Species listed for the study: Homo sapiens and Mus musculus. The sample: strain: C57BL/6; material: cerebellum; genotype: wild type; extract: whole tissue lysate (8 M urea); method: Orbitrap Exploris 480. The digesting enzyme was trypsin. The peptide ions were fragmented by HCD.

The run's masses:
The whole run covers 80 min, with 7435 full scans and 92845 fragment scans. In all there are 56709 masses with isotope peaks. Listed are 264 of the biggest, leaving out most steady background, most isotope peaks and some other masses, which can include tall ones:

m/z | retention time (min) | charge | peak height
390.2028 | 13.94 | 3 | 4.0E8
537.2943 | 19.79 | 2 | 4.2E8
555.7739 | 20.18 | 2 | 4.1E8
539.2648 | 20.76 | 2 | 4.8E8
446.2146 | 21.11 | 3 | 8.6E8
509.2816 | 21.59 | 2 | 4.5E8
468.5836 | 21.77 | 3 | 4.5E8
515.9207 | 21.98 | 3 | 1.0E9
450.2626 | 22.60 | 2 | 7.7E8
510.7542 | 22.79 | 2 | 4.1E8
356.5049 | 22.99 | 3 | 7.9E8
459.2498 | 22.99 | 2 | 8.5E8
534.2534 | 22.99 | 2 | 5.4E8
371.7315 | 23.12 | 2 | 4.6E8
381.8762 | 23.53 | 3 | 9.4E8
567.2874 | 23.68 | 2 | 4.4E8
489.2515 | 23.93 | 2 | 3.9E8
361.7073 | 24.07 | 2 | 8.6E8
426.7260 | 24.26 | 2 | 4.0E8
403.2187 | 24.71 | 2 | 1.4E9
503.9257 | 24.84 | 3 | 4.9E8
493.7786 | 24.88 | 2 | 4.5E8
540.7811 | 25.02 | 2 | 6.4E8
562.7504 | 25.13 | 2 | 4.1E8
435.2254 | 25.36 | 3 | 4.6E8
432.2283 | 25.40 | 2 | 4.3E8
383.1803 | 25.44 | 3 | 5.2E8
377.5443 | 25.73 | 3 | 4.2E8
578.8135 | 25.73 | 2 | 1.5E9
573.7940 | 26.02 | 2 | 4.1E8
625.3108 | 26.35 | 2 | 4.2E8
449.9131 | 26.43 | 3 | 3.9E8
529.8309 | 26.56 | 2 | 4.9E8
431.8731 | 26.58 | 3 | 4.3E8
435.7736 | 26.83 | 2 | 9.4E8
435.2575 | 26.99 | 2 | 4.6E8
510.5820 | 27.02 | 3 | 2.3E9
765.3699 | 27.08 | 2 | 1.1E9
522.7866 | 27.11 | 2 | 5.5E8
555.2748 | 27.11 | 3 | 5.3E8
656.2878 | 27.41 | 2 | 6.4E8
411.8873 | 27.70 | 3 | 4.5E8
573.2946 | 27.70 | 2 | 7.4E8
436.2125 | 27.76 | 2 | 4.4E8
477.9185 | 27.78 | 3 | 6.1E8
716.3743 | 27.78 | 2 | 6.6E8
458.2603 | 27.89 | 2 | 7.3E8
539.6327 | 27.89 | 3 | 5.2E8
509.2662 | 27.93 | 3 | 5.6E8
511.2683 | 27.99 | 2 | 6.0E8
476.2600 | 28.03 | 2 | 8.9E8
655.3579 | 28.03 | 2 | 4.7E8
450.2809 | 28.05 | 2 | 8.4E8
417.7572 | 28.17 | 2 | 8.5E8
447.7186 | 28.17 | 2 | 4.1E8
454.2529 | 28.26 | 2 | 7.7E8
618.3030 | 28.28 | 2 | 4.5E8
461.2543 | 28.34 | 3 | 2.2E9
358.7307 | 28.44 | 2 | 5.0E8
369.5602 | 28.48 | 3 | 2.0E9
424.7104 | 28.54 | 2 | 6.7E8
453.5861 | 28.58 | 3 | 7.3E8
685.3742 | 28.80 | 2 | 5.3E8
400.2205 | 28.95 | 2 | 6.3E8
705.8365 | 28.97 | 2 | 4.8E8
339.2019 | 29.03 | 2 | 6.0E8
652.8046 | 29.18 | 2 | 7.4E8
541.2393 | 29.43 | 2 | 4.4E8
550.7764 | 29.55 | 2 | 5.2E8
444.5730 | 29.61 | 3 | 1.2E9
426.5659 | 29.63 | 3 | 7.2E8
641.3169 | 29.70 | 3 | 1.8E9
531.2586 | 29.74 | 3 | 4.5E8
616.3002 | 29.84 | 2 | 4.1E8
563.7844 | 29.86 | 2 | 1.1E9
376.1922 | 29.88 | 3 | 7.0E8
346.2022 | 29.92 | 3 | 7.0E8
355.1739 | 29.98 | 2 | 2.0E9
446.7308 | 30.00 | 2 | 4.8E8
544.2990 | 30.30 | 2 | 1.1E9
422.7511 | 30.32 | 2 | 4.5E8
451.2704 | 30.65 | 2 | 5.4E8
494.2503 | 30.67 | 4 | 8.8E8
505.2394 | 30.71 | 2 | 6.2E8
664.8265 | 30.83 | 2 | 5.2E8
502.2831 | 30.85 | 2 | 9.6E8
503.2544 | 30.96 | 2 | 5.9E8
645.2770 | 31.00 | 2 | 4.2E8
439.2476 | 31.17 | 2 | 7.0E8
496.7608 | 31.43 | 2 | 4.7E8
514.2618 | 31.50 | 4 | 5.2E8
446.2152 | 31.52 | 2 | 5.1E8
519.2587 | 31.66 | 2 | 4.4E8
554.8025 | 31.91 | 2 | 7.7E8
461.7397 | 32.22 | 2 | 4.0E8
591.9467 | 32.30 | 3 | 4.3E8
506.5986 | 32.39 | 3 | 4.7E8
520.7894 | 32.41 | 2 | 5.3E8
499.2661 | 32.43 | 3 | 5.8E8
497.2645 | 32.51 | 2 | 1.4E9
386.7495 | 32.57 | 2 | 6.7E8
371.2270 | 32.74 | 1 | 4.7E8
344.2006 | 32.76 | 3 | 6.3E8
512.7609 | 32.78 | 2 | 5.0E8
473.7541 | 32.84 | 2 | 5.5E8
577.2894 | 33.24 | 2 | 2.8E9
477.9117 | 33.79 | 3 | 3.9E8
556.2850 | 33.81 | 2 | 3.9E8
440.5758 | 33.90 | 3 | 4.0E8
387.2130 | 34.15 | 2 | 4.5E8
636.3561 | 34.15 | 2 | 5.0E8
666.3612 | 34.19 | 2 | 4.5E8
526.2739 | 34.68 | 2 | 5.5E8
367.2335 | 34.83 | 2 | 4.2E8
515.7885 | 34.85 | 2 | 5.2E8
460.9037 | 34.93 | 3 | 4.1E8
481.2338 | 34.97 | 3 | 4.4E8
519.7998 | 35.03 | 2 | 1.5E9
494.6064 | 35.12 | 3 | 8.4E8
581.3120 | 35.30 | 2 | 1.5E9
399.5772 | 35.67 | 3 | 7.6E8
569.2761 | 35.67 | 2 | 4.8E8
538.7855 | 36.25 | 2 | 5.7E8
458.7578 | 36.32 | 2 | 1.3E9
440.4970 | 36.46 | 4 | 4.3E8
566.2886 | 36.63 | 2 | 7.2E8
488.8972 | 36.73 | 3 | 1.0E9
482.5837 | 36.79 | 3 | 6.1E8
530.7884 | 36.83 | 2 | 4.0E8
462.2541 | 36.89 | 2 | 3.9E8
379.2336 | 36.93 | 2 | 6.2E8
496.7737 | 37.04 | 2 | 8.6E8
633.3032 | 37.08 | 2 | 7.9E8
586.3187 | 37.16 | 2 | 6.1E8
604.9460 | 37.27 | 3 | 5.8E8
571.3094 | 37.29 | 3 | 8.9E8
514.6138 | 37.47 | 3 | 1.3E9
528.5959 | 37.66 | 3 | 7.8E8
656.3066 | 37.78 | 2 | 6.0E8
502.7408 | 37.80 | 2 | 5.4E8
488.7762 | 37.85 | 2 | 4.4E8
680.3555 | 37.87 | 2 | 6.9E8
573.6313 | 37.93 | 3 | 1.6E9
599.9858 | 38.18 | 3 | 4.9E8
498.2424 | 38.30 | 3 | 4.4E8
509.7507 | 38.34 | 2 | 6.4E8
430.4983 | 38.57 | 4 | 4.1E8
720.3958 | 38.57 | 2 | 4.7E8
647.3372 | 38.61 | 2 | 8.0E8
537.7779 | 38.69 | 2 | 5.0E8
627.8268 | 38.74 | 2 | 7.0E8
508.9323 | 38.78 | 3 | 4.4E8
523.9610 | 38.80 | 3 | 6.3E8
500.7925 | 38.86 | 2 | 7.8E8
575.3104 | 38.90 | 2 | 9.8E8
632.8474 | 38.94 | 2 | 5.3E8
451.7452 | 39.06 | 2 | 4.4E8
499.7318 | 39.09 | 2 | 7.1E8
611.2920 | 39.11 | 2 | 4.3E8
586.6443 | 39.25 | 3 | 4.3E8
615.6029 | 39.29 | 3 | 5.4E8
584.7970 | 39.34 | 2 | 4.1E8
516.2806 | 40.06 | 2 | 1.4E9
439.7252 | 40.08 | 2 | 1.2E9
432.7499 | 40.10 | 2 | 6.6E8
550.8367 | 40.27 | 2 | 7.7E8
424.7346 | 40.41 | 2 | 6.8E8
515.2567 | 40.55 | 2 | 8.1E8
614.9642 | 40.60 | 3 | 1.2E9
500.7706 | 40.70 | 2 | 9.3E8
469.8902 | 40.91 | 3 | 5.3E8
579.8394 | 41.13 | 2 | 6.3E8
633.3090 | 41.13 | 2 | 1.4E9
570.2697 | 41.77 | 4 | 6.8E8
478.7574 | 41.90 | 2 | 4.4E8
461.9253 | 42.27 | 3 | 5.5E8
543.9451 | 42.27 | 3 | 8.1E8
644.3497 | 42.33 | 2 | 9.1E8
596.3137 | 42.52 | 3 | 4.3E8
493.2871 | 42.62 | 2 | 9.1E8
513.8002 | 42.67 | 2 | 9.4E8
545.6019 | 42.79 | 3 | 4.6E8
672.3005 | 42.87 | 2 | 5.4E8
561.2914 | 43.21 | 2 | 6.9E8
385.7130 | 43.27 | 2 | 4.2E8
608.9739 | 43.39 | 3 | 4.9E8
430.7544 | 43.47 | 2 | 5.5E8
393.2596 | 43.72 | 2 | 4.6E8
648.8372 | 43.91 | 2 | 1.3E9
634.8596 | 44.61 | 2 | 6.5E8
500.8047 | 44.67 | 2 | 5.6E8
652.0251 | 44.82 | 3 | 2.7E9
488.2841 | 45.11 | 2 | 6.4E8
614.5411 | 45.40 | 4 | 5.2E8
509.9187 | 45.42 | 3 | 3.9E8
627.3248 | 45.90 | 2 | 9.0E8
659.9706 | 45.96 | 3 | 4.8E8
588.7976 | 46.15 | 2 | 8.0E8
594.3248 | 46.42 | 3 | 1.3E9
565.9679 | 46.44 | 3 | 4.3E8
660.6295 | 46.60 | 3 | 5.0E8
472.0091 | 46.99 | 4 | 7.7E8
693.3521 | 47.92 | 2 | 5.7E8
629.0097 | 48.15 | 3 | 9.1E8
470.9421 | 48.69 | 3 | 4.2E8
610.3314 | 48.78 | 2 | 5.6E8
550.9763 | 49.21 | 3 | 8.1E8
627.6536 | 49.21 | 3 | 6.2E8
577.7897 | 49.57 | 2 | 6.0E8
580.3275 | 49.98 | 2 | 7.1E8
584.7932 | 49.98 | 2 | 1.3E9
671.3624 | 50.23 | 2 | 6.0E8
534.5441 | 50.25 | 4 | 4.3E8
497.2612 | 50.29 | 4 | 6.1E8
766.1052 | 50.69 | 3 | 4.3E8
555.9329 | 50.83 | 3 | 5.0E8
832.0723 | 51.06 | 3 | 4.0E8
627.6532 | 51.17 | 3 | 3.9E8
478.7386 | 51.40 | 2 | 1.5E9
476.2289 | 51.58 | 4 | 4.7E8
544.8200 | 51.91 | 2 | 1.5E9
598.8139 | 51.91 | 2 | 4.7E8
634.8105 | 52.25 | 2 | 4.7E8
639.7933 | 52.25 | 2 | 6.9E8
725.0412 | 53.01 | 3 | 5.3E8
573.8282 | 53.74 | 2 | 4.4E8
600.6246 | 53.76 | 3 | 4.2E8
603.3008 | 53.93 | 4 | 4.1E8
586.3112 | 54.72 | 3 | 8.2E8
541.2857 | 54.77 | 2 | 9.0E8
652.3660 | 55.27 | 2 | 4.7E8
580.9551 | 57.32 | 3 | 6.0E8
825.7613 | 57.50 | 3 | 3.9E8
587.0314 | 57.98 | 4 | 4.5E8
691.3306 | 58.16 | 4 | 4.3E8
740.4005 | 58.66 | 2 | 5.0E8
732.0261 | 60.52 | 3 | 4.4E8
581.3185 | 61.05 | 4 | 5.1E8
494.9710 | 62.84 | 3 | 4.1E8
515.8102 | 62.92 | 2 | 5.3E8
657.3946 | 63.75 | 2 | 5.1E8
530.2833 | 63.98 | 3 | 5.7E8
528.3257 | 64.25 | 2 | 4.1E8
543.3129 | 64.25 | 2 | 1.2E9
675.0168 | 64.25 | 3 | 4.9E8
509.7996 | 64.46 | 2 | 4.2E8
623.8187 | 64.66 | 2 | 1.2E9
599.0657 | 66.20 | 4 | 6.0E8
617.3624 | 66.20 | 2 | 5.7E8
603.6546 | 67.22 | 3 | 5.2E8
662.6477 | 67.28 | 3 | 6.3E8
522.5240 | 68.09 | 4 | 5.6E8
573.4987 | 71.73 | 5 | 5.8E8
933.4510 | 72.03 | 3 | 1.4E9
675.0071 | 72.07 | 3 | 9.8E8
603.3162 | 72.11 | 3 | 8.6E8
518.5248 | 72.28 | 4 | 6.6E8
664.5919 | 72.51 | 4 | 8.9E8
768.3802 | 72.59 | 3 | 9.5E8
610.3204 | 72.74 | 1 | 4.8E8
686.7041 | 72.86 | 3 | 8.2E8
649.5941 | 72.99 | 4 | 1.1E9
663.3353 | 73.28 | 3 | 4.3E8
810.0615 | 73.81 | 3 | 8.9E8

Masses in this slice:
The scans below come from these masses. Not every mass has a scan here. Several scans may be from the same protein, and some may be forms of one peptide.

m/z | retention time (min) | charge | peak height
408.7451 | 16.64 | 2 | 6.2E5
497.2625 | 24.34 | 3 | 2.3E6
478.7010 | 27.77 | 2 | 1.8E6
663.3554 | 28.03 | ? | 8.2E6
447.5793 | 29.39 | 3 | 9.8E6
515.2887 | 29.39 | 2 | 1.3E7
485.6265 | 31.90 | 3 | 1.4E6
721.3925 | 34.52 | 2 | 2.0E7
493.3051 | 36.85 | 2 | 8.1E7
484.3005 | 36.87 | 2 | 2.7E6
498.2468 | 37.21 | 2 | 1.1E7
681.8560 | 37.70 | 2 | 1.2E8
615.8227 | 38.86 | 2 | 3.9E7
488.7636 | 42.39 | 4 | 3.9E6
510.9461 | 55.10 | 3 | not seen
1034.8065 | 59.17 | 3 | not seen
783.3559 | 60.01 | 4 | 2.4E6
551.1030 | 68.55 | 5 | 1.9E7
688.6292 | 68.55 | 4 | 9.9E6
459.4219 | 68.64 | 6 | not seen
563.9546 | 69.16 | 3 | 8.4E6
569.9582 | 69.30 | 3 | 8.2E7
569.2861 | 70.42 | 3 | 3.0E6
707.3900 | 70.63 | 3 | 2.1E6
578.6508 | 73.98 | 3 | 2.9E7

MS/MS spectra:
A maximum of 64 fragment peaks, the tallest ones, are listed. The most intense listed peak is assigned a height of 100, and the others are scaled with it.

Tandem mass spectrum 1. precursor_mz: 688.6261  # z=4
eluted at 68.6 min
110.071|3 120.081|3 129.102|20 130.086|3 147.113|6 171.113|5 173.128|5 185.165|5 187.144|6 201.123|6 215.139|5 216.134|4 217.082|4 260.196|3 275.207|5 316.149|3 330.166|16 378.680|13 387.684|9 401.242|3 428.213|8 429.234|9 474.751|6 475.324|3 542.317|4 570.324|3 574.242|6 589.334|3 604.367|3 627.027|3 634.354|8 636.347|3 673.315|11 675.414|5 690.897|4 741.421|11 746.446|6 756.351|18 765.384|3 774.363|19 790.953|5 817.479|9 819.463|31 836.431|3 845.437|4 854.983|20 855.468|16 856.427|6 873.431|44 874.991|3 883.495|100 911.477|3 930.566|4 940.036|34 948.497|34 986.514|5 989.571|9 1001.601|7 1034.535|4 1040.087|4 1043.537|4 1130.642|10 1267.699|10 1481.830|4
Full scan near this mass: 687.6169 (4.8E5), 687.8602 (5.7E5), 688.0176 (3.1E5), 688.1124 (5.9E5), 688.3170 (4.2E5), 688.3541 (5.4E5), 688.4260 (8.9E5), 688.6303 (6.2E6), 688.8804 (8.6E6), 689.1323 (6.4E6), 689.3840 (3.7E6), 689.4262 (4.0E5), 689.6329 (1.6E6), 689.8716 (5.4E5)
Annotated peaks:
  147.113 y1+ +K
  275.207 y2+ +K
  475.324 y4+ +SL
  604.367 y5+ +E
  746.446 y7+ +AA
  817.479 y8+ +A
  930.566 y9+ +L
  1001.601 y10+ +A
  1130.642 y11+ +E
  1267.699 y12+ +H
  634.354 y12++
  690.897 y13++ +L
  1481.830 y14+ +T
  741.421 y14++
  790.953 y15++ +V
  819.463 y16++ +G
  854.983 y17++ +A
  570.324 y17+++
  883.495 y18++ +G
  589.334 y18+++
  940.036 y19++ +I
  627.027 y19+++
  989.571 y20++ +V
  1040.087 y21++ +T
  216.134 b2+ +SK
  574.242 b5+ +DDQ
  673.315 b6+ +V
  774.363 b7+ +T
  387.684 b7++
  873.431 b8+ +V
  986.514 b9+ +I
  1043.537 b10+ +G
  911.477 b18++
  129.102 y1-H2O+
  130.086 y1-NH3+
  756.351 b7-H2O+
  378.680 b7-H2O++
  428.213 b8-H2O++
  845.437 a8+
  171.113 internal-IG
  173.128 internal-VT-CO
  187.144 internal-TL-CO
  201.123 internal-VT
  215.139 internal-TL
  217.082 internal-ES
  330.166 internal-ESL
  110.071 imm. H
Sequence: SKDDQVTVIGAGVTLHEALAAAESLKK
ID confidence: confident, 99%

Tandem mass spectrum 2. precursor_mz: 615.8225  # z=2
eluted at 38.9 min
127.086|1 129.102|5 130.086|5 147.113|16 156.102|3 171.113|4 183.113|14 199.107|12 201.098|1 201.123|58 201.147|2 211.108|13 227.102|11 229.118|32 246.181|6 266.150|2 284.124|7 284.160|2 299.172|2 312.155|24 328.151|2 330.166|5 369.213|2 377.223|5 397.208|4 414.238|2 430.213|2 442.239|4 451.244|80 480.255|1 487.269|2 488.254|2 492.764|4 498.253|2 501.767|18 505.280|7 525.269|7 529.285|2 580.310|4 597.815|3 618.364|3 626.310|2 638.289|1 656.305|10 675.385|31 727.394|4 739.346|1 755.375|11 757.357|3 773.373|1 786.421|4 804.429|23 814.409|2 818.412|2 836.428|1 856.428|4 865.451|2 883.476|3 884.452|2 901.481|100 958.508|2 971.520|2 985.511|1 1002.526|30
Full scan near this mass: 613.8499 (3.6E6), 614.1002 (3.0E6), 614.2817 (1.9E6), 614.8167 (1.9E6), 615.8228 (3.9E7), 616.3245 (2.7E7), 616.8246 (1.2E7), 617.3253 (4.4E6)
Annotated peaks:
  147.113 y1+ +K
  246.181 y2+ +V
  377.223 y3+ +M
  505.280 y4+ +Q
  618.364 y5+ +L
  675.385 y6+ +G
  804.429 y7+ +E
  901.481 y8+ +P
  451.244 y8++
  1002.526 y9+ +T
  501.767 y9++
  229.118 b2+ +EV
  330.166 b3+ +T
  129.102 y1-H2O+
  130.086 y1-NH3+
  487.269 y4-H2O+
  488.254 y4-NH3+
  786.421 y7-H2O+
  883.476 y8-H2O+
  884.452 y8-NH3+
  442.239 y8-H2O++
  492.764 y9-H2O++
  211.108 b2-H2O+
  312.155 b3-H2O+
  201.123 a2+
  171.113 internal-GL
  199.107 internal-TP
  227.102 internal-PE
  284.124 internal-PEG
  299.172 internal-GLQ
  328.151 internal-TPE
  397.208 internal-PEGL
  430.213 internal-GLQM
  525.269 internal-PEGLQ
  656.305 internal-PEGLQM
Sequence: EVTPEGLQMVK
ID confidence: confident, 99%

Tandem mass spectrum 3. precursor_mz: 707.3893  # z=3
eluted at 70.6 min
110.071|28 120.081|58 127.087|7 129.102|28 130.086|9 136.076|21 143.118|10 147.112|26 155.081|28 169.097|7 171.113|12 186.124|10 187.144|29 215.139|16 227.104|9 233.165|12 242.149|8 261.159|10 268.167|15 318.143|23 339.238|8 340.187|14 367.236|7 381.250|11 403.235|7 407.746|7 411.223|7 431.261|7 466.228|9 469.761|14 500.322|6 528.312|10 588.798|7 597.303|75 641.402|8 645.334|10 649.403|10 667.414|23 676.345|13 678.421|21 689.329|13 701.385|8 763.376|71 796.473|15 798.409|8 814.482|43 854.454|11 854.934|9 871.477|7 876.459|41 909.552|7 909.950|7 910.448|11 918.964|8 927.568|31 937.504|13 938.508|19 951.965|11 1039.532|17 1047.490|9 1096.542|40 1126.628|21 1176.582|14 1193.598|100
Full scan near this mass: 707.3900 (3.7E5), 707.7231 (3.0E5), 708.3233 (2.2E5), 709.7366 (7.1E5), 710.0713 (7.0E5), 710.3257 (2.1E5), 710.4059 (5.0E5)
Annotated peaks:
  147.112 y1+ +K
  431.261 y4+ +NGI
  676.345 y6+ +NM
  763.376 y7+ +S
  876.459 y8+ +L
  1039.532 y9+ +Y
  1096.542 y10+ +G
  1193.598 y11+ +P
  597.303 y11++
  186.124 b2+ +GK
  667.414 b7+
  814.482 b8+ +F
  407.746 b8++
  927.568 b9+ +I
  129.102 y1-H2O+
  130.086 y1-NH3+
  1176.582 y11-NH3+
  645.334 y12-NH3++
  169.097 b2-NH3+
  649.403 b7-H2O+
  796.473 b8-H2O+
  909.552 b9-H2O+
  701.385 precursor-H2O+++
  127.087 internal-PG-CO
  143.118 internal-GI-CO
  155.081 internal-PG
  171.113 internal-GI
  233.165 internal-IF-CO
  261.159 internal-IF
  268.167 internal-PGI
  318.143 internal-PGY
  381.250 internal-PGII
  641.402 internal-PGIIFI
  120.081 imm. F
  136.076 imm. Y
Sequence: GKTPGIIFIPGYLSNMNGIK
ID confidence: confident, 99%

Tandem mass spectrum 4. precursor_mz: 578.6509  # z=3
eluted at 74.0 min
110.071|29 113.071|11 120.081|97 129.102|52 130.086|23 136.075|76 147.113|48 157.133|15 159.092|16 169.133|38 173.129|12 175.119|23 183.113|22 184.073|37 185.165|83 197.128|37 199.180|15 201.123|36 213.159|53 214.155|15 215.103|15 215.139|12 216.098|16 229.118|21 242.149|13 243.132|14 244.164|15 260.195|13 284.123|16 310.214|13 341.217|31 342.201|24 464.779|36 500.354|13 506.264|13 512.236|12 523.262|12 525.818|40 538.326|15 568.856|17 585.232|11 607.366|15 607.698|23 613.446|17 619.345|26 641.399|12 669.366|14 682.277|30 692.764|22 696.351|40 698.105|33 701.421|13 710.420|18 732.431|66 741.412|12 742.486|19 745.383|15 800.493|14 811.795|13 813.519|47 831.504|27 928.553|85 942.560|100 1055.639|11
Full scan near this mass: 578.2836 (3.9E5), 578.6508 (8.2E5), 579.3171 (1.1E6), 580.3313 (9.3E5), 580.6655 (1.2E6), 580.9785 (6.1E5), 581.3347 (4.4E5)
Annotated peaks:
  147.113 y1+ +K
  260.195 y2+ +I
  506.264 y4+ +DM
  619.345 y5+ +L
  732.431 y6+ +I
  831.504 y7+ +V
  928.553 y8+ +P
  464.779 y8++
  229.118 b2+ +EV
  129.102 y1-H2O+
  130.086 y1-NH3+
  512.236 b5-H2O+
  201.123 a2+
  310.214 internal-LPV
  342.201 internal-ILD
  538.326 internal-PVILD
  669.366 internal-PVILDM
  136.075 imm. Y
Sequence: EVVDSYLPVILDMIK
ID confidence: confident, 99%

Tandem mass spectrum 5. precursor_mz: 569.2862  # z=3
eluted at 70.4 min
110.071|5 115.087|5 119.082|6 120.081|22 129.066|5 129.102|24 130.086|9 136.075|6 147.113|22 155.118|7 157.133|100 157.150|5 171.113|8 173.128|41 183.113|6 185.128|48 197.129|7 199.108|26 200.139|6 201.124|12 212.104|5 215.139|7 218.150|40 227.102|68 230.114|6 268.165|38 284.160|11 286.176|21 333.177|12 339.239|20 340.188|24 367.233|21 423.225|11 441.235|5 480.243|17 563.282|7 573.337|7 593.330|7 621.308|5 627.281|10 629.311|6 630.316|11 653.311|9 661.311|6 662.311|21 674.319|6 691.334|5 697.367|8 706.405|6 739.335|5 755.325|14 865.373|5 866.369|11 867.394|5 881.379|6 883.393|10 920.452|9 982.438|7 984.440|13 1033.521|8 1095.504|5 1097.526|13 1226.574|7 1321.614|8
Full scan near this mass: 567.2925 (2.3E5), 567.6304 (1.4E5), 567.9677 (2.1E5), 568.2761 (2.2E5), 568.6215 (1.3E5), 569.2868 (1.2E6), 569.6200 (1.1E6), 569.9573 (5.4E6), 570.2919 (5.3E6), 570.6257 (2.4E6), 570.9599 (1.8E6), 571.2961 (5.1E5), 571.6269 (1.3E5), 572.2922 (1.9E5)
Annotated peaks:
  147.113 y1+ +K
  881.379 y7+
  982.438 y8+ +T
  1095.504 y9+ +L
  1321.614 y11+ +PE
  661.311 y11++
  185.128 b2+ +AL
  286.176 b3+ +T
  129.102 y1-H2O+
  130.086 y1-NH3+
  199.108 y2-NH3+
  629.311 y11-CH4SO++
  268.165 b3-H2O+
  367.233 b4-H2O+
  593.330 b6-H2O+
  706.405 b7-H2O+
  157.133 a2+
  563.282 precursor-H2O+++
  340.188 internal-PEL
  441.235 internal-PELT
  120.081 imm. F
Sequence: ALTVPELTQQM[+15.9949]FDS[-18.0106]K
ID confidence: possible, 45%
Competing matches: ALTVPELT[-18.0106]QQM[+15.9949]FDSK (unlikely, 25%); ALTVPELTQQM[+15.9949]FD[-18.0106]SK (unlikely, 15%); ALTVPE[-18.0106]LTQQM[+15.9949]FDSK (unlikely, 5%)

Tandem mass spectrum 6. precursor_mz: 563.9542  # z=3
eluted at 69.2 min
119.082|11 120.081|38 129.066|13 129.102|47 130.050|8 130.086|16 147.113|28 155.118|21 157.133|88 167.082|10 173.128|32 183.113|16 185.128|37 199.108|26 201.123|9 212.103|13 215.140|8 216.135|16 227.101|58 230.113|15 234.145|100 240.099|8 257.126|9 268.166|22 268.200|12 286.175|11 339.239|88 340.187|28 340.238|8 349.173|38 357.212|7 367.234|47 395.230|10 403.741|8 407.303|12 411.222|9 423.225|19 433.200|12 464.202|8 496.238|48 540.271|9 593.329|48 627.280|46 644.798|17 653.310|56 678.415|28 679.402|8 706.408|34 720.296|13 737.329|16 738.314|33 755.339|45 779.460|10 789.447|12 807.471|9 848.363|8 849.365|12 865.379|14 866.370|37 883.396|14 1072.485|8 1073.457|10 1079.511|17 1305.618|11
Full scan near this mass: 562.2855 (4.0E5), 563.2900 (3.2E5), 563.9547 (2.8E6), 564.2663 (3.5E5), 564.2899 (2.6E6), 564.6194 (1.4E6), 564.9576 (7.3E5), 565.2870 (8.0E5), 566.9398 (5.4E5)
Annotated peaks:
  147.113 y1+ +K
  234.145 y2+ +S
  349.173 y3+ +D
  496.238 y4+ +F
  627.280 y5+ +M
  755.339 y6+ +Q
  883.396 y7+ +Q
  1079.511 y9+ +LT[-18.0106]
  1305.618 y11+ +PE
  653.310 y11++
  185.128 b2+ +AL
  286.175 b3+ +T
  129.102 y1-H2O+
  130.086 y1-NH3+
  216.135 y2-H2O+
  737.329 y6-H2O+
  738.314 y6-NH3+
  865.379 y7-H2O+
  866.370 y7-NH3+
  433.200 y7-H2O++
  644.798 y11-NH3++
  268.166 b3-H2O+
  367.234 b4-H2O+
  593.329 b6-H2O+
  706.408 b7-H2O+
  789.447 b8-H2O+
  157.133 a2+
  173.128 internal-TV-CO
  183.113 internal-TV-H2O
  199.108 internal-PE-CO
  201.123 internal-TV
  212.103 internal-T[-18.0106]Q
  215.140 internal-LT
  227.101 internal-PE
  257.126 internal-QQ
  340.187 internal-PEL
  423.225 internal-PELT[-18.0106]
  120.081 imm. F
Sequence: ALTVPELT[-18.0106]QQMFDSK
ID confidence: possible, 45%
Competing matches: ALTVPE[-18.0106]LTQQMFDSK (possible, 40%)

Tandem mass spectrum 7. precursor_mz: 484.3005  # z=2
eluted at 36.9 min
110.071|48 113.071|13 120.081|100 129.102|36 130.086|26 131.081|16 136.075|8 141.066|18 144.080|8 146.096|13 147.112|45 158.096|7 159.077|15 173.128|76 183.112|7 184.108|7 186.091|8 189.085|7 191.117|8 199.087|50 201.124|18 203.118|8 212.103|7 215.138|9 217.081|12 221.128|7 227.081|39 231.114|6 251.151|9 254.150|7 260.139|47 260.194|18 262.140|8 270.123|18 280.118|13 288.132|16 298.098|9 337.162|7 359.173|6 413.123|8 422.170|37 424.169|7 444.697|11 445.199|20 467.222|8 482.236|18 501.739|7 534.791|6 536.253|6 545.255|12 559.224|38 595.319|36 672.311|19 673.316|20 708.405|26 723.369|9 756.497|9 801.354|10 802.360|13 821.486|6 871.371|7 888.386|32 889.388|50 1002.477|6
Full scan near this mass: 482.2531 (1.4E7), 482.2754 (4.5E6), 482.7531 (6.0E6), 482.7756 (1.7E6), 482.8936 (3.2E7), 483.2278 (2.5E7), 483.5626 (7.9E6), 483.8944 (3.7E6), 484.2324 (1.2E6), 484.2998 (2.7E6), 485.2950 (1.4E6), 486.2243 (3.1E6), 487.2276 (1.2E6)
Annotated peaks:
  147.112 y1+ +K
  260.194 y2+ +L
  756.497 y7+
  212.103 b2+ +QT[-18.0106]
  482.236 b5+ +AAQ
  595.319 b6+ +L
  708.405 b7+ +I
  821.486 b8+ +L
  129.102 y1-H2O+
  130.086 y1-NH3+
  184.108 a2+
Sequence: QT[-18.0106]AAQLILK
ID confidence: possible, 60%

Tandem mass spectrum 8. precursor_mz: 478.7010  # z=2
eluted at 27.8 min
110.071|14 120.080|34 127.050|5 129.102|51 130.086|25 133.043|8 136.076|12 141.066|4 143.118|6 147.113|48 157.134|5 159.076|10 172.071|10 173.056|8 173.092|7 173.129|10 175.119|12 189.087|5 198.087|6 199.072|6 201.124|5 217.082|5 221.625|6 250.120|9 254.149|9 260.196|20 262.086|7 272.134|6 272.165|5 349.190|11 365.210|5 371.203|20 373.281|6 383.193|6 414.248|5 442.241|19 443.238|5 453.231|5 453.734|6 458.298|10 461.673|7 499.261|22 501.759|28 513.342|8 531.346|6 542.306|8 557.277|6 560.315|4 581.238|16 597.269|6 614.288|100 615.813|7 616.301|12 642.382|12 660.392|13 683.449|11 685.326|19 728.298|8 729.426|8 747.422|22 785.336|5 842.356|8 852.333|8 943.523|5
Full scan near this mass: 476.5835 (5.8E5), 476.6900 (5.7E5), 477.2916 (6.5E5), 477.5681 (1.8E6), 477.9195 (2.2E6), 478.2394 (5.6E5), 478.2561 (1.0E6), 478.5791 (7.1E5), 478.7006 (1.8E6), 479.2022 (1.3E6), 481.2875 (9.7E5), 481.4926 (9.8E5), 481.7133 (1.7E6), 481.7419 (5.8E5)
Annotated peaks:
  147.113 y1+ +K
  250.120 y2+ +C
  349.190 y3+ +V
  581.238 y5+ +CE
  728.298 y6+ +F
  785.336 y7+ +G
  842.356 y8+ +G
  172.071 b2+ +NG
  129.102 y1-H2O+
  130.086 y1-NH3+
  120.080 imm. F
Sequence: NGGFCEVCK
ID confidence: confident, 99%

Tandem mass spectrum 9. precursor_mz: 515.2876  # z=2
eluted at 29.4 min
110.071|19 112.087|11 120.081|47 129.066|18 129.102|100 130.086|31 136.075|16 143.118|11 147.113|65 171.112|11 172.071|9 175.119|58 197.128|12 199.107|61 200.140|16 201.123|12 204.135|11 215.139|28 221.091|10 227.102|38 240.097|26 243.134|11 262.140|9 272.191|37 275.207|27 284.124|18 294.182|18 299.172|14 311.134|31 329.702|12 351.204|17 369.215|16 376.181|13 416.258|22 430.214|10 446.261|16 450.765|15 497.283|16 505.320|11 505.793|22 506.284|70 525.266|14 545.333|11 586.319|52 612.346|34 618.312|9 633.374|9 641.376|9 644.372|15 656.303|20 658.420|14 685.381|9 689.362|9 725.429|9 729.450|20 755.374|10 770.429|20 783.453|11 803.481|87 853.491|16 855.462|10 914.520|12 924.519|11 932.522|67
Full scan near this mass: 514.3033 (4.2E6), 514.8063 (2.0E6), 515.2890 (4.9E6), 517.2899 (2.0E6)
Annotated peaks:
  147.113 y1+ +K
  275.207 y2+ +K
  505.320 y4+ +MV
  633.374 y5+ +Q
  803.481 y7+ +GL
  932.522 y8+ +E
  227.102 b2+ +PE
  284.124 b3+ +G
  525.266 b5+ +LQ
  656.303 b6+ +M
  755.374 b7+ +V
  129.102 y1-H2O+
  130.086 y1-NH3+
  914.520 y8-H2O+
  199.107 a2+
  506.284 precursor-H2O++
  299.172 internal-GLQ
  430.214 internal-GLQM
Sequence: PEGLQMVKK
ID confidence: probable, 90%

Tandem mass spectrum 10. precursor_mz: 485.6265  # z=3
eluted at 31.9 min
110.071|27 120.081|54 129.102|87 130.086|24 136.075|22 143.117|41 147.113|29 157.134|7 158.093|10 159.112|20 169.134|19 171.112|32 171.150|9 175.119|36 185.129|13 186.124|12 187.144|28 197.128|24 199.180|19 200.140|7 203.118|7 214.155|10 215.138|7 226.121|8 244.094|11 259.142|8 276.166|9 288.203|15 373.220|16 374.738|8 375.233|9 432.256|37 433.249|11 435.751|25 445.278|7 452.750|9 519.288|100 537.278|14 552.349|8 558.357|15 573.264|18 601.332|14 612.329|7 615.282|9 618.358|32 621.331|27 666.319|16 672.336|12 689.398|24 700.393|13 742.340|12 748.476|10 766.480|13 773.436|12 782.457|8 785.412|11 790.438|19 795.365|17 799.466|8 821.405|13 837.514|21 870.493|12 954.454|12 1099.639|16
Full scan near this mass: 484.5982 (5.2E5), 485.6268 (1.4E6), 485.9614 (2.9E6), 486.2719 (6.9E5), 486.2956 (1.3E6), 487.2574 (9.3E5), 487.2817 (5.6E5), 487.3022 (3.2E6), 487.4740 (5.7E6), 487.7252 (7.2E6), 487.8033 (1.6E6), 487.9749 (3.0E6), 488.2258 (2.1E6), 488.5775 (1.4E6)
Annotated peaks:
  175.119 y1+ +R
  276.166 y2+ +T
  375.233 y3+ +V
  432.256 y4+ +G
  519.288 y5+ +S
  618.358 y6+ +V
  689.398 y7+ +A
  790.438 y8+ +T
  1099.639 y11+ +PVL
  171.112 b2+ +VA
  552.349 b6+
  766.480 b8+ +LT
  837.514 b9+ +A
  158.093 y1-NH3+
  259.142 y2-NH3+
  601.332 y6-NH3+
  748.476 b8-H2O+
  374.738 b8-H2O++
  143.117 a2+
  200.140 a3+
Sequence: VAGKPVLTAVSGVTR
ID confidence: confident, 99%

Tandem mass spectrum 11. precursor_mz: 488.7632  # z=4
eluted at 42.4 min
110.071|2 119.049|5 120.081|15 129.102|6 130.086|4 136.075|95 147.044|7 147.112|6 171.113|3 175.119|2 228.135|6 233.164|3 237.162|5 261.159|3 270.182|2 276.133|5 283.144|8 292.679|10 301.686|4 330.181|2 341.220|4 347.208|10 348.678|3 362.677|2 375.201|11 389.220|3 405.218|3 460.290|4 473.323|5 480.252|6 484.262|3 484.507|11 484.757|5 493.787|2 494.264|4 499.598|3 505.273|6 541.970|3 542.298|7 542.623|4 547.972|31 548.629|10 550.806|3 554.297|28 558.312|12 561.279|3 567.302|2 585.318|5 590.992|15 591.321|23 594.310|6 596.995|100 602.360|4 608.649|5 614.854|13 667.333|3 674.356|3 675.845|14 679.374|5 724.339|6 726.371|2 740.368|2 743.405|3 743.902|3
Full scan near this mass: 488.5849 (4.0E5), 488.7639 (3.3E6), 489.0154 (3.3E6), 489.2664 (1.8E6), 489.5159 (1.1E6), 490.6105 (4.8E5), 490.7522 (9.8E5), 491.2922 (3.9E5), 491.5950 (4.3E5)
Annotated peaks: -
Sequence: none found

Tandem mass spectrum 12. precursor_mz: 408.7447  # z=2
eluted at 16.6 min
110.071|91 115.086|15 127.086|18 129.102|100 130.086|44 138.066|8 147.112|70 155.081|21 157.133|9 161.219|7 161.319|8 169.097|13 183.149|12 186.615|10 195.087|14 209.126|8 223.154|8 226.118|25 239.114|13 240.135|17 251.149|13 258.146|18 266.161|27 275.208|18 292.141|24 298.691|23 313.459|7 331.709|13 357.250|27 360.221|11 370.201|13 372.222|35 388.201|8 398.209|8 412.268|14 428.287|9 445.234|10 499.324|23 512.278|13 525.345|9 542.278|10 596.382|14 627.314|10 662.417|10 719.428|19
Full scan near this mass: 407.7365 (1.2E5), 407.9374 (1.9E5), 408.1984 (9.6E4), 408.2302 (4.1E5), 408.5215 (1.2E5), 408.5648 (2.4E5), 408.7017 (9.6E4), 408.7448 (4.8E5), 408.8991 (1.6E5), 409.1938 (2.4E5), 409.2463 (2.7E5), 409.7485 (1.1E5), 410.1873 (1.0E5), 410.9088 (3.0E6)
Annotated peaks:
  147.112 y1+ +K
  275.208 y2+ +K
  412.268 y3+ +H
  525.345 y4+ +I
  662.417 y5+ +H
  331.709 y5++
  719.428 y6+ +G
  360.221 y6++
  155.081 b2+ +PG
  292.141 b3+ +H
  542.278 b5+ +IH
  129.102 y1-H2O+
  130.086 y1-NH3+
  127.086 a2+
  195.087 internal-GH
  223.154 internal-HI-CO
  251.149 internal-HI
  266.161 internal-HK
  445.234 internal-GHIH
  110.071 imm. H
Sequence: PGHIHKK
ID confidence: confident, 99%

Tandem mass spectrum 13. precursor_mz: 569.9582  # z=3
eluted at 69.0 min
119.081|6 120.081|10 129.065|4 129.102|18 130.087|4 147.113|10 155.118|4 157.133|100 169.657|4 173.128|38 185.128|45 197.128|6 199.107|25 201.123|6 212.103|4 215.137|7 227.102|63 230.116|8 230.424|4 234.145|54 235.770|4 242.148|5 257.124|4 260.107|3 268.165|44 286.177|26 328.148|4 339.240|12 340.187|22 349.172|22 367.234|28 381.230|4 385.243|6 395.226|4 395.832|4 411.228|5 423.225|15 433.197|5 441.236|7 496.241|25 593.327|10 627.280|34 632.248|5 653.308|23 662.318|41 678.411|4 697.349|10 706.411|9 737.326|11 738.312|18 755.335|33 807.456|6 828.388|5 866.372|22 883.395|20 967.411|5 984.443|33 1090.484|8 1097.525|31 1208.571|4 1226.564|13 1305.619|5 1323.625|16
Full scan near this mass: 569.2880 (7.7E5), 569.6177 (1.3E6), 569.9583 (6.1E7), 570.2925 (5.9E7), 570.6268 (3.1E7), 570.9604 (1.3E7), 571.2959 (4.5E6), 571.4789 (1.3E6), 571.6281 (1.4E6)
Annotated peaks:
  147.113 y1+ +K
  234.145 y2+ +S
  349.172 y3+ +D
  496.241 y4+ +F
  627.280 y5+ +M
  755.335 y6+ +Q
  883.395 y7+ +Q
  984.443 y8+ +T
  1097.525 y9+ +L
  1226.564 y10+ +E
  1323.625 y11+ +P
  662.318 y11++
  185.128 b2+ +AL
  286.177 b3+ +T
  385.243 b4+ +V
  129.102 y1-H2O+
  130.087 y1-NH3+
  737.326 y6-H2O+
  738.312 y6-NH3+
  866.372 y7-NH3+
  433.197 y7-H2O++
  967.411 y8-NH3+
  1208.571 y10-H2O+
  1305.619 y11-H2O+
  653.308 y11-H2O++
  268.165 b3-H2O+
  367.234 b4-H2O+
  593.327 b6-H2O+
  706.411 b7-H2O+
  807.456 b8-H2O+
  157.133 a2+
  173.128 internal-TV-CO
  197.128 internal-VP
  199.107 internal-PE-CO
  201.123 internal-TV
  215.137 internal-LT
  227.102 internal-PE
  257.124 internal-QQ
  260.107 internal-QM
  340.187 internal-PEL
  441.236 internal-PELT
  697.349 internal-PELTQQ
  120.081 imm. F
Sequence: ALTVPELTQQMFDSK
ID confidence: confident, 99%

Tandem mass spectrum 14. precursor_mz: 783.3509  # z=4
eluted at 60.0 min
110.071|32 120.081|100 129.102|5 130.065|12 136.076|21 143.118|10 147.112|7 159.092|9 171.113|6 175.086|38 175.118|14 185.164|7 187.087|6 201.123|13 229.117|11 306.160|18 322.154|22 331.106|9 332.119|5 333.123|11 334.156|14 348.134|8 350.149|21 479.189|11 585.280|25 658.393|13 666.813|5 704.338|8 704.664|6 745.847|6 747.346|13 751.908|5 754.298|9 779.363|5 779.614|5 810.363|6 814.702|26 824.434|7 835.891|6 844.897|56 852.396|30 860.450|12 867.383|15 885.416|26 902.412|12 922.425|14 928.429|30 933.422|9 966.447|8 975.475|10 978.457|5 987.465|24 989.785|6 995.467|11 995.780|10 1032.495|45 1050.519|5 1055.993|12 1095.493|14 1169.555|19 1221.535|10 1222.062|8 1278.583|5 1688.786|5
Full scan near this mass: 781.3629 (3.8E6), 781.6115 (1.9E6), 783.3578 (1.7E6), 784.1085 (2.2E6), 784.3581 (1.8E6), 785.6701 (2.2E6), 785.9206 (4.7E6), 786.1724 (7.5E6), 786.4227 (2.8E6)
Annotated peaks:
  175.118 y1+ +R
  658.393 y5+
  860.450 y7+ +SD
  975.475 y8+ +D
  1032.495 y9+ +G
  1169.555 y10+ +H
  585.280 y10++
  666.813 y11++ +Y
  334.156 b2+ +FW
  306.160 a2+
  110.071 imm. H
  120.081 imm. F
  136.076 imm. Y
  159.092 imm. W
Sequence: FWEVIS[+27.9949]DEHGIDPTGSYHGDSDLQLER
ID confidence: unlikely, 15%
Competing matches: FWEVISDEHGIDPTGS[+27.9949]YHGDSDLQLER (unlikely, 15%); FWEVISDEHGIDPT[+27.9949]GSYHGDSDLQLER (unlikely, 5%)

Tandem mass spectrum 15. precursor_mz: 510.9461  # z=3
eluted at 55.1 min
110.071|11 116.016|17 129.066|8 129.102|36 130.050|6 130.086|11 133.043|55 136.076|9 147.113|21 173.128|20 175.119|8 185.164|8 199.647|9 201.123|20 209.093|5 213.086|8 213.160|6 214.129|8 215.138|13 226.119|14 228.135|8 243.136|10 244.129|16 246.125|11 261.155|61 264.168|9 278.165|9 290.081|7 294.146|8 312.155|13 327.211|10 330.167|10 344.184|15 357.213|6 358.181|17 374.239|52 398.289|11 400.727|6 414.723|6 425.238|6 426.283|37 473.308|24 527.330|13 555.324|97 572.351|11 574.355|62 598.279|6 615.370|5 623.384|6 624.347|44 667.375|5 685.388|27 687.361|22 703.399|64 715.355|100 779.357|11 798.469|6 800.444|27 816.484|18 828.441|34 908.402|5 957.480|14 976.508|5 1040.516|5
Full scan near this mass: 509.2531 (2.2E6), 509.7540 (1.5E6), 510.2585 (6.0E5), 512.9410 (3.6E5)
Annotated peaks:
  147.113 y1+ +K
  261.155 y2+ +N
  374.239 y3+ +L
  473.308 y4+ +V
  574.355 y5+ +T
  703.399 y6+ +E
  816.484 y7+ +L
  976.508 y8+ +C[+57.0215]
  214.129 b2+ +GR
  327.211 b3+ +L
  426.283 b4+ +V
  555.324 b5+ +E
  278.165 b5++
  715.355 b6+ +C[+57.0215]
  358.181 b6++
  828.441 b7+ +L
  414.723 b7++
  957.480 b8+ +E
  129.102 y1-H2O+
  130.086 y1-NH3+
  244.129 y2-NH3+
  357.213 y3-NH3+
  685.388 y6-H2O+
  798.469 y7-H2O+
  1040.516 b9-H2O+
  398.289 a4+
  527.330 a5+
  687.361 a6+
  800.444 a7+
  173.128 internal-TV-CO
  185.164 internal-LV-CO
  201.123 internal-TV
  213.160 internal-LV
  228.135 internal-LN
  290.081 internal-EC[+57.0215]
  312.155 internal-ETV-H2O
  330.167 internal-ETV
  344.184 internal-LET
  133.043 imm. C(cam)
Sequence: GRLVEC[+57.0215]LETVLNK
ID confidence: confident, 99%

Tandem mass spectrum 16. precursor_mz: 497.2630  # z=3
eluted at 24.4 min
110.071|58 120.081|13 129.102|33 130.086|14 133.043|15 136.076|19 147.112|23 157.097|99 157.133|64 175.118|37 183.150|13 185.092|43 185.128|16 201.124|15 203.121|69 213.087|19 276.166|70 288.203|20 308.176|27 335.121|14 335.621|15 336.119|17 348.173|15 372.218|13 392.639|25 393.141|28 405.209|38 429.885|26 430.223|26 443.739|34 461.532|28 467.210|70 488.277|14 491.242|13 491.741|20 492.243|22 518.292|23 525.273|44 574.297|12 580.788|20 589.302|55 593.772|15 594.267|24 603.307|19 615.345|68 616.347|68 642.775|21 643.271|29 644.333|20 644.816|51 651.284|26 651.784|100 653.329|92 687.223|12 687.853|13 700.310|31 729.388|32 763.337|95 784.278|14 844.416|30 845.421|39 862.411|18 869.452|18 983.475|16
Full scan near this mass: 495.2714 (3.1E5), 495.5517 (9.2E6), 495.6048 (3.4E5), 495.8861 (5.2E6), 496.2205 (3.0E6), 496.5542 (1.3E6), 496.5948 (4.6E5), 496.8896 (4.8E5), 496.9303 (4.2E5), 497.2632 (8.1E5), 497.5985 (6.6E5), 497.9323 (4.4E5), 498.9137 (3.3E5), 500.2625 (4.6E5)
Annotated peaks:
  175.118 y1+ +R
  288.203 y2+ +L
  443.739 y7++
  525.273 y8++ +Y
  589.302 y9++ +Q
  653.329 y10++ +Q
  185.128 b2+ +AL
  869.452 y7-NH3+
  580.788 y9-NH3++
  644.816 y10-NH3++
  157.133 a2+
  136.076 imm. Y
Sequence: ALQQYPSERELR
ID confidence: confident, 99%

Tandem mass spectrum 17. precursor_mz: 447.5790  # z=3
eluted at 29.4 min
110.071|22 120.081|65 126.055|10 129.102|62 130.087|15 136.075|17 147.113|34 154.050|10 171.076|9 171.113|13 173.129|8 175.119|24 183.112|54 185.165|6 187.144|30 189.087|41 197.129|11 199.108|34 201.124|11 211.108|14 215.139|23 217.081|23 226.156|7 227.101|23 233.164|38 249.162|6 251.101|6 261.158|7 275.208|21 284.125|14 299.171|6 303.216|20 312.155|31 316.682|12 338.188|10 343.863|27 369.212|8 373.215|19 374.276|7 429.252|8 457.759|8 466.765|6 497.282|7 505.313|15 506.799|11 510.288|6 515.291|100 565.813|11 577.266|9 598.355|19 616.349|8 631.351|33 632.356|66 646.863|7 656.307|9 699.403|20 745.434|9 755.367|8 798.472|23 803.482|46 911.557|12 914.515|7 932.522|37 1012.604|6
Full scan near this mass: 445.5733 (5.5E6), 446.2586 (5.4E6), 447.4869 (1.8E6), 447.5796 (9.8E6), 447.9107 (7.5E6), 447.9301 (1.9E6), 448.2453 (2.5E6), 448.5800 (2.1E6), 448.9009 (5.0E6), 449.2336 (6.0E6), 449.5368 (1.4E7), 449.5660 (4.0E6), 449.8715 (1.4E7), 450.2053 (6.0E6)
Against scan 9, the neutral mass is about 311.15 Da heavier. The two peak together, so the shorter may have broken off the longer in the ion source. The peaks in common include scan 9's y1+, y2+, y4+, y7+ and y8+.
Annotated peaks:
  147.113 y1+ +K
  275.208 y2+ +K
  374.276 y3+ +V
  505.313 y4+ +M
  803.482 y7+ +GLQ
  932.522 y8+ +E
  466.765 y8++
  515.291 y9++ +P
  343.863 y9+++
  565.813 y10++ +T
  211.108 b2+ +[-18.0106]-EV
  312.155 b3+ +T
  129.102 y1-H2O+
  130.087 y1-NH3+
  616.349 y5-NH3+
  914.515 y8-H2O+
  457.759 y8-H2O++
  577.266 b6-H2O+
  183.112 a2+
  284.125 internal-PEG
  299.171 internal-GLQ
  656.307 internal-PEGLQM
Sequence: [-18.0106]-EVTPEGLQMVKK
ID confidence: likely, 70%

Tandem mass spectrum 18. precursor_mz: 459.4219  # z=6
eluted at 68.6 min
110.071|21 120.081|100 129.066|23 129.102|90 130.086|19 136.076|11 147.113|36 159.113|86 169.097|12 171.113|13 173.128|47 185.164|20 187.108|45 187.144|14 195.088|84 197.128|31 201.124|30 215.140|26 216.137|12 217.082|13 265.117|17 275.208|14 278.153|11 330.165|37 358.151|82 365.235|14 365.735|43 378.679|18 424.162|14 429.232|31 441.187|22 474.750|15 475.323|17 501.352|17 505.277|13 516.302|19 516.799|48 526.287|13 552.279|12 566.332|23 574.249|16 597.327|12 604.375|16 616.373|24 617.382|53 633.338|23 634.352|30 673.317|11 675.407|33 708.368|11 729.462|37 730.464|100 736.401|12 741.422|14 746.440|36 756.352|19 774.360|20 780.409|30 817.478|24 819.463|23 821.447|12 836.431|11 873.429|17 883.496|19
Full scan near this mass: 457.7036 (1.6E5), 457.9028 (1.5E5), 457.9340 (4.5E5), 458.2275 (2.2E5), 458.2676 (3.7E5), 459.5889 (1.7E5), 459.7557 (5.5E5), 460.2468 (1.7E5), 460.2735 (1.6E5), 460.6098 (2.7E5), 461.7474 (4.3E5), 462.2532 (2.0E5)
The same neutral mass as scan 1, at another charge and at about the same time. The peaks in common include that scan's y4+, y5+, y7+, y8+, y12++, y14++, y16++ and y18++.
Annotated peaks:
  147.113 y1+ +K
  275.208 y2+ +K
  475.323 y4+ +SL
  159.113 y4+++
  604.375 y5+ +E
  675.407 y6+ +A
  746.440 y7+ +A
  817.478 y8+ +A
  634.352 y12++
  741.422 y14++ +TL
  819.463 y16++ +GV
  883.496 y18++ +GA
  216.137 b2+ +SK
  574.249 b5+ +DDQ
  673.317 b6+ +V
  774.360 b7+ +T
  873.429 b8+ +V
  129.102 y1-H2O+
  130.086 y1-NH3+
  756.352 b7-H2O+
  378.679 b7-H2O++
  330.165 internal-ESL
  110.071 imm. H
Sequence: SKDDQVTVIGAGVTLHEALAAAESLKK
ID confidence: confident, 99%

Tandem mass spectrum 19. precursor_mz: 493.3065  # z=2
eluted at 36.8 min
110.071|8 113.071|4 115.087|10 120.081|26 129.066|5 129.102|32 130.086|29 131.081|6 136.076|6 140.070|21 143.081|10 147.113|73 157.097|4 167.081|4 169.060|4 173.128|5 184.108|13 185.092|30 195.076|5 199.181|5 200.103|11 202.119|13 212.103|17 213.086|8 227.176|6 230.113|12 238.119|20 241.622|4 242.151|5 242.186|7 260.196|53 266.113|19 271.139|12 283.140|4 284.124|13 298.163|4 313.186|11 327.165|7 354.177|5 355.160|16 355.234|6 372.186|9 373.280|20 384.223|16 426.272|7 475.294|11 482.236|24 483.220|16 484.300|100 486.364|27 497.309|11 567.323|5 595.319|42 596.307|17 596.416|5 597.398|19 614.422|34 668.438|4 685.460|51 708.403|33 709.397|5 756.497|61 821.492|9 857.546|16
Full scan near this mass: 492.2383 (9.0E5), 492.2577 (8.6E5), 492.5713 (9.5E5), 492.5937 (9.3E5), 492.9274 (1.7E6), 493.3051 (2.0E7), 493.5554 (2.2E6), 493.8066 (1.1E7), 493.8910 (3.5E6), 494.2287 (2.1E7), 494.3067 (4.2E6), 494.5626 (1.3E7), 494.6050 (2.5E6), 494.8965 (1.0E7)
Annotated peaks:
  147.113 y1+ +K
  260.196 y2+ +L
  373.280 y3+ +I
  486.364 y4+ +L
  614.422 y5+ +Q
  685.460 y6+ +A
  756.497 y7+ +A
  857.546 y8+ +T
  230.113 b2+ +QT
  372.186 b4+ +AA
  129.102 y1-H2O+
  130.086 y1-NH3+
  242.186 y2-H2O+
  597.398 y5-NH3+
  668.438 y6-NH3+
  212.103 b2-H2O+
  213.086 b2-NH3+
  283.140 b3-H2O+
  284.124 b3-NH3+
  354.177 b4-H2O+
  355.160 b4-NH3+
  482.236 b5-H2O+
  483.220 b5-NH3+
  595.319 b6-H2O+
  596.307 b6-NH3+
  708.403 b7-H2O+
  821.492 b8-H2O+
  202.119 a2+
  484.300 precursor-H2O++
  115.087 internal-AA-CO
  143.081 internal-AA
  199.181 internal-LI-CO
  200.103 internal-AQ
  227.176 internal-LI
  242.151 internal-QL
  271.139 internal-AAQ
  313.186 internal-AQL
  355.234 internal-QLI
  384.223 internal-AAQL
  426.272 internal-AQLI
Sequence: QTAAQLILK
ID confidence: confident, 99%

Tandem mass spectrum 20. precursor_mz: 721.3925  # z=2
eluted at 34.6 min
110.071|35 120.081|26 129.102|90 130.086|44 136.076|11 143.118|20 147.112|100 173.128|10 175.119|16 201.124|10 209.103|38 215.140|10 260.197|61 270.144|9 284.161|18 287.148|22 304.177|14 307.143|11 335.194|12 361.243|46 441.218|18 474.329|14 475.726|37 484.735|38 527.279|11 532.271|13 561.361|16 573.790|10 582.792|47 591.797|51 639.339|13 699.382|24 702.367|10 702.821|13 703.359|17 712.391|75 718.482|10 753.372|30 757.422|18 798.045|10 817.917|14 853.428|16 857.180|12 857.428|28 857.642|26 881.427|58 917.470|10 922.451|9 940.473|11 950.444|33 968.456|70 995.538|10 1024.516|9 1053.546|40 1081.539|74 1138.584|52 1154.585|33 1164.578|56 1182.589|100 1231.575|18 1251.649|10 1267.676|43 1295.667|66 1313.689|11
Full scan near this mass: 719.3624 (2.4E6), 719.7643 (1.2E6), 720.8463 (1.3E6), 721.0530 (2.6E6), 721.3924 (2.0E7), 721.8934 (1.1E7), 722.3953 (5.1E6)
Annotated peaks:
  147.112 y1+ +K
  260.197 y2+ +L
  361.243 y3+ +T
  474.329 y4+ +L
  561.361 y5+ +S
  304.177 b2+ +FR
  753.372 b7+
  881.427 b8+ +Q
  441.218 b8++
  968.456 b9+ +S
  484.735 b9++
  1081.539 b10+ +L
  1182.589 b11+ +T
  591.797 b11++
  1295.667 b12+ +L
  129.102 y1-H2O+
  130.086 y1-NH3+
  287.148 b2-NH3+
  950.444 b9-H2O+
  475.726 b9-H2O++
  532.271 b10-H2O++
  1164.578 b11-H2O+
  582.792 b11-H2O++
  639.339 b12-H2O++
  853.428 a8+
  1053.546 a10+
  1267.676 a12+
  712.391 precursor-H2O++
  173.128 internal-SL-CO
  201.124 internal-SL
  215.140 internal-LT
  120.081 imm. F
  136.076 imm. Y
Sequence: FRYGGTAQSLTLK
ID confidence: confident, 99%

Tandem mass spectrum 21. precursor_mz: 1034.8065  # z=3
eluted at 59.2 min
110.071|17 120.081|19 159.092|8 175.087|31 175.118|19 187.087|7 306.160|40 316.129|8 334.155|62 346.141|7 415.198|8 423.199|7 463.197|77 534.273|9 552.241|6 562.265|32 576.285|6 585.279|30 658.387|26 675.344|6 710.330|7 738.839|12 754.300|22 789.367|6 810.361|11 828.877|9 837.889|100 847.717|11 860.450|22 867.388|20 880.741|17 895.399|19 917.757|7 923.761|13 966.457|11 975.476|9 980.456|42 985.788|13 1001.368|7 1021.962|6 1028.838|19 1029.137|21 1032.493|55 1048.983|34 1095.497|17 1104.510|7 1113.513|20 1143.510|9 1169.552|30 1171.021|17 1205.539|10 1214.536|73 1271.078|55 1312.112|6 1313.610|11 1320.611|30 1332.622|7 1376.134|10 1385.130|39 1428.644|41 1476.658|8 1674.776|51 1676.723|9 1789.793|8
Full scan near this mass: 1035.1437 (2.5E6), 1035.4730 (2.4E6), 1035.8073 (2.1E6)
Annotated peaks:
  175.118 y1+ +R
  658.387 y5+
  860.450 y7+ +SD
  975.476 y8+ +D
  1032.493 y9+ +G
  1169.552 y10+ +H
  585.279 y10++
  1332.622 y11+ +Y
  710.330 y12++ +S
  1476.658 y13+ +G
  738.839 y13++
  789.367 y14++ +T
  1674.776 y15+ +P
  837.889 y15++
  1789.793 y16+ +D
  895.399 y16++
  980.456 y18++ +GI
  1048.983 y19++ +H
  1113.513 y20++ +E
  1171.021 y21++ +D
  1214.536 y22++ +S
  1271.078 y23++ +I
  1320.611 y24++ +V
  880.741 y24+++
  1385.130 y25++ +E
  923.761 y25+++
  985.788 y26+++ +W
  334.155 b2+ +FW
  463.197 b3+ +E
  562.265 b4+ +V
  675.344 b5+ +I
  1143.510 b9+
  1313.610 b11+ +GI
  1428.644 b12+ +D
  828.877 y15-H2O++
  1104.510 y20-H2O++
  1205.539 y22-H2O++
  1312.112 y24-NH3++
  1376.134 y25-H2O++
  306.160 a2+
  534.273 a4+
  1029.137 precursor-NH3+++
  316.129 internal-WE
  415.198 internal-WEV
  423.199 internal-HGID
  110.071 imm. H
  120.081 imm. F
  159.092 imm. W
Sequence: FWEVISDEHGIDPTGSYHGDSDLQLER
ID confidence: confident, 99%

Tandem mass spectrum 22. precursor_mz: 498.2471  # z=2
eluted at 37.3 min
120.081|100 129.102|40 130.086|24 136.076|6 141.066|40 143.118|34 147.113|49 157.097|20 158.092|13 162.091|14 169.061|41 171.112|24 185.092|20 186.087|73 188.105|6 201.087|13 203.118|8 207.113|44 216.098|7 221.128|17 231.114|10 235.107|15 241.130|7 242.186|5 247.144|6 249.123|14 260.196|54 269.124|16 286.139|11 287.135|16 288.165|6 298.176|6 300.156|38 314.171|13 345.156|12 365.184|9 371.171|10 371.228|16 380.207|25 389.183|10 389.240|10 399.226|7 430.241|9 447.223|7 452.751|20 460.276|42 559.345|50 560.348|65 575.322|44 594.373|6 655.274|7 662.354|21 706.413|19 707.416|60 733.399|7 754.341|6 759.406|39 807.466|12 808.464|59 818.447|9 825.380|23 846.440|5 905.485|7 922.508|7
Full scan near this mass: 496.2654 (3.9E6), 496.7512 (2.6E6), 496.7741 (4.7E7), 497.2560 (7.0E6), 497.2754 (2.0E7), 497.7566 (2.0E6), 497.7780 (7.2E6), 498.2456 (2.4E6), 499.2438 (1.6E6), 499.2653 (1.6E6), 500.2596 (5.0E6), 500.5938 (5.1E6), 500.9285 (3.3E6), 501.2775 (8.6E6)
Annotated peaks:
  147.113 y1+ +K
  655.274 y5+
  754.341 y6+ +V
  825.380 y7+ +A
  171.112 b2+ +AV
  129.102 y1-H2O+
  130.086 y1-NH3+
  143.118 a2+
  120.081 imm. F
Sequence: AVAVEEFCK
ID confidence: likely, 70%

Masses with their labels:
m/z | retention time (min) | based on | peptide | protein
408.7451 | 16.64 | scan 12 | PGHIHKK | Suclg1
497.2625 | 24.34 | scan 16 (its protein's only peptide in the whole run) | ALQQYPSERELR | Trim9 (rests on one peptide)
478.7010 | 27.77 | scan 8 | NGGFCEVCK | Psap
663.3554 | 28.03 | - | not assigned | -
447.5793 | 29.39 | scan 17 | [-18.0106]-EVTPEGLQMVKK (uncertain) | Paics, if the peptide is right
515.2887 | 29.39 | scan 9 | PEGLQMVKK | Paics
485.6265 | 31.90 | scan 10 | VAGKPVLTAVSGVTR | Zc3h11a
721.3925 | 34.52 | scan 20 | FRYGGTAQSLTLK | Ap2a1
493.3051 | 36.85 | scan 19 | QTAAQLILK | Macroh2a1
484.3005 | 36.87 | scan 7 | QT[-18.0106]AAQLILK (uncertain) | Macroh2a1, if the peptide is right
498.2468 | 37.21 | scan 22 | AVAVEEFCK (uncertain) | Abhd10, if the peptide is right
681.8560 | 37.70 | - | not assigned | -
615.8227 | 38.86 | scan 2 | EVTPEGLQMVK | Paics
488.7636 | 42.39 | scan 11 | not assigned | -
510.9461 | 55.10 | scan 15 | GRLVEC[+57.0215]LETVLNK | Ap2a1
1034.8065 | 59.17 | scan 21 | FWEVISDEHGIDPTGSYHGDSDLQLER | Tubb2a (or a close relative)
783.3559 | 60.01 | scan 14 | FWEVIS[+27.9949]DEHGIDPTGSYHGDSDLQLER (only a guess) | Tubb2a (or a close relative), if the peptide is right
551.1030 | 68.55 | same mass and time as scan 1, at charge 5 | SKDDQVTVIGAGVTLHEALAAAESLKK | Tkt
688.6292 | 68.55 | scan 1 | SKDDQVTVIGAGVTLHEALAAAESLKK | Tkt
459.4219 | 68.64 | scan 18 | SKDDQVTVIGAGVTLHEALAAAESLKK | Tkt
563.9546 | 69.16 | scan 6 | ALTVPELT[-18.0106]QQMFDSK (site uncertain) | Tubb2a (or a close relative)
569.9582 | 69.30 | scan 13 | ALTVPELTQQMFDSK | Tubb2a (or a close relative)
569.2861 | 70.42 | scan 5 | ALTVPELTQQM[+15.9949]FDS[-18.0106]K (site uncertain) | Tubb2a (or a close relative)
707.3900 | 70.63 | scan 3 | GKTPGIIFIPGYLSNMNGIK | Abhd10
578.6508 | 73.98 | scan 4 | EVVDSYLPVILDMIK | Psap

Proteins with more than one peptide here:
- Scans 2 and 9: 2 peptides of Bifunctional phosphoribosylaminoimidazole carboxylase/phosphoribosylaminoimidazole succinocarboxamide synthetase (Paics, Q9DCL9). These scans cover residues 236-247 of its 425 residues. Scan 17 may belong here too.
- Scans 4 and 8: 2 peptides of Prosaposin (Psap, Q61207). These scans cover residues 108-122 and 438-446 of its 557 residues.
- Scans 5, 6, 13 and 21: 2 peptides of Tubulin beta-2A chain (Tubb2a, Q7TMM9). These scans cover residues 20-46 and 283-297 of its 445 residues. Each could also come from a close relative. Scan 14 may belong here too.
- Scans 15 and 20: 2 peptides of AP-2 complex subunit alpha-1 (Ap2a1, P17426). These scans cover residues 278-290 and 844-856 of its 977 residues.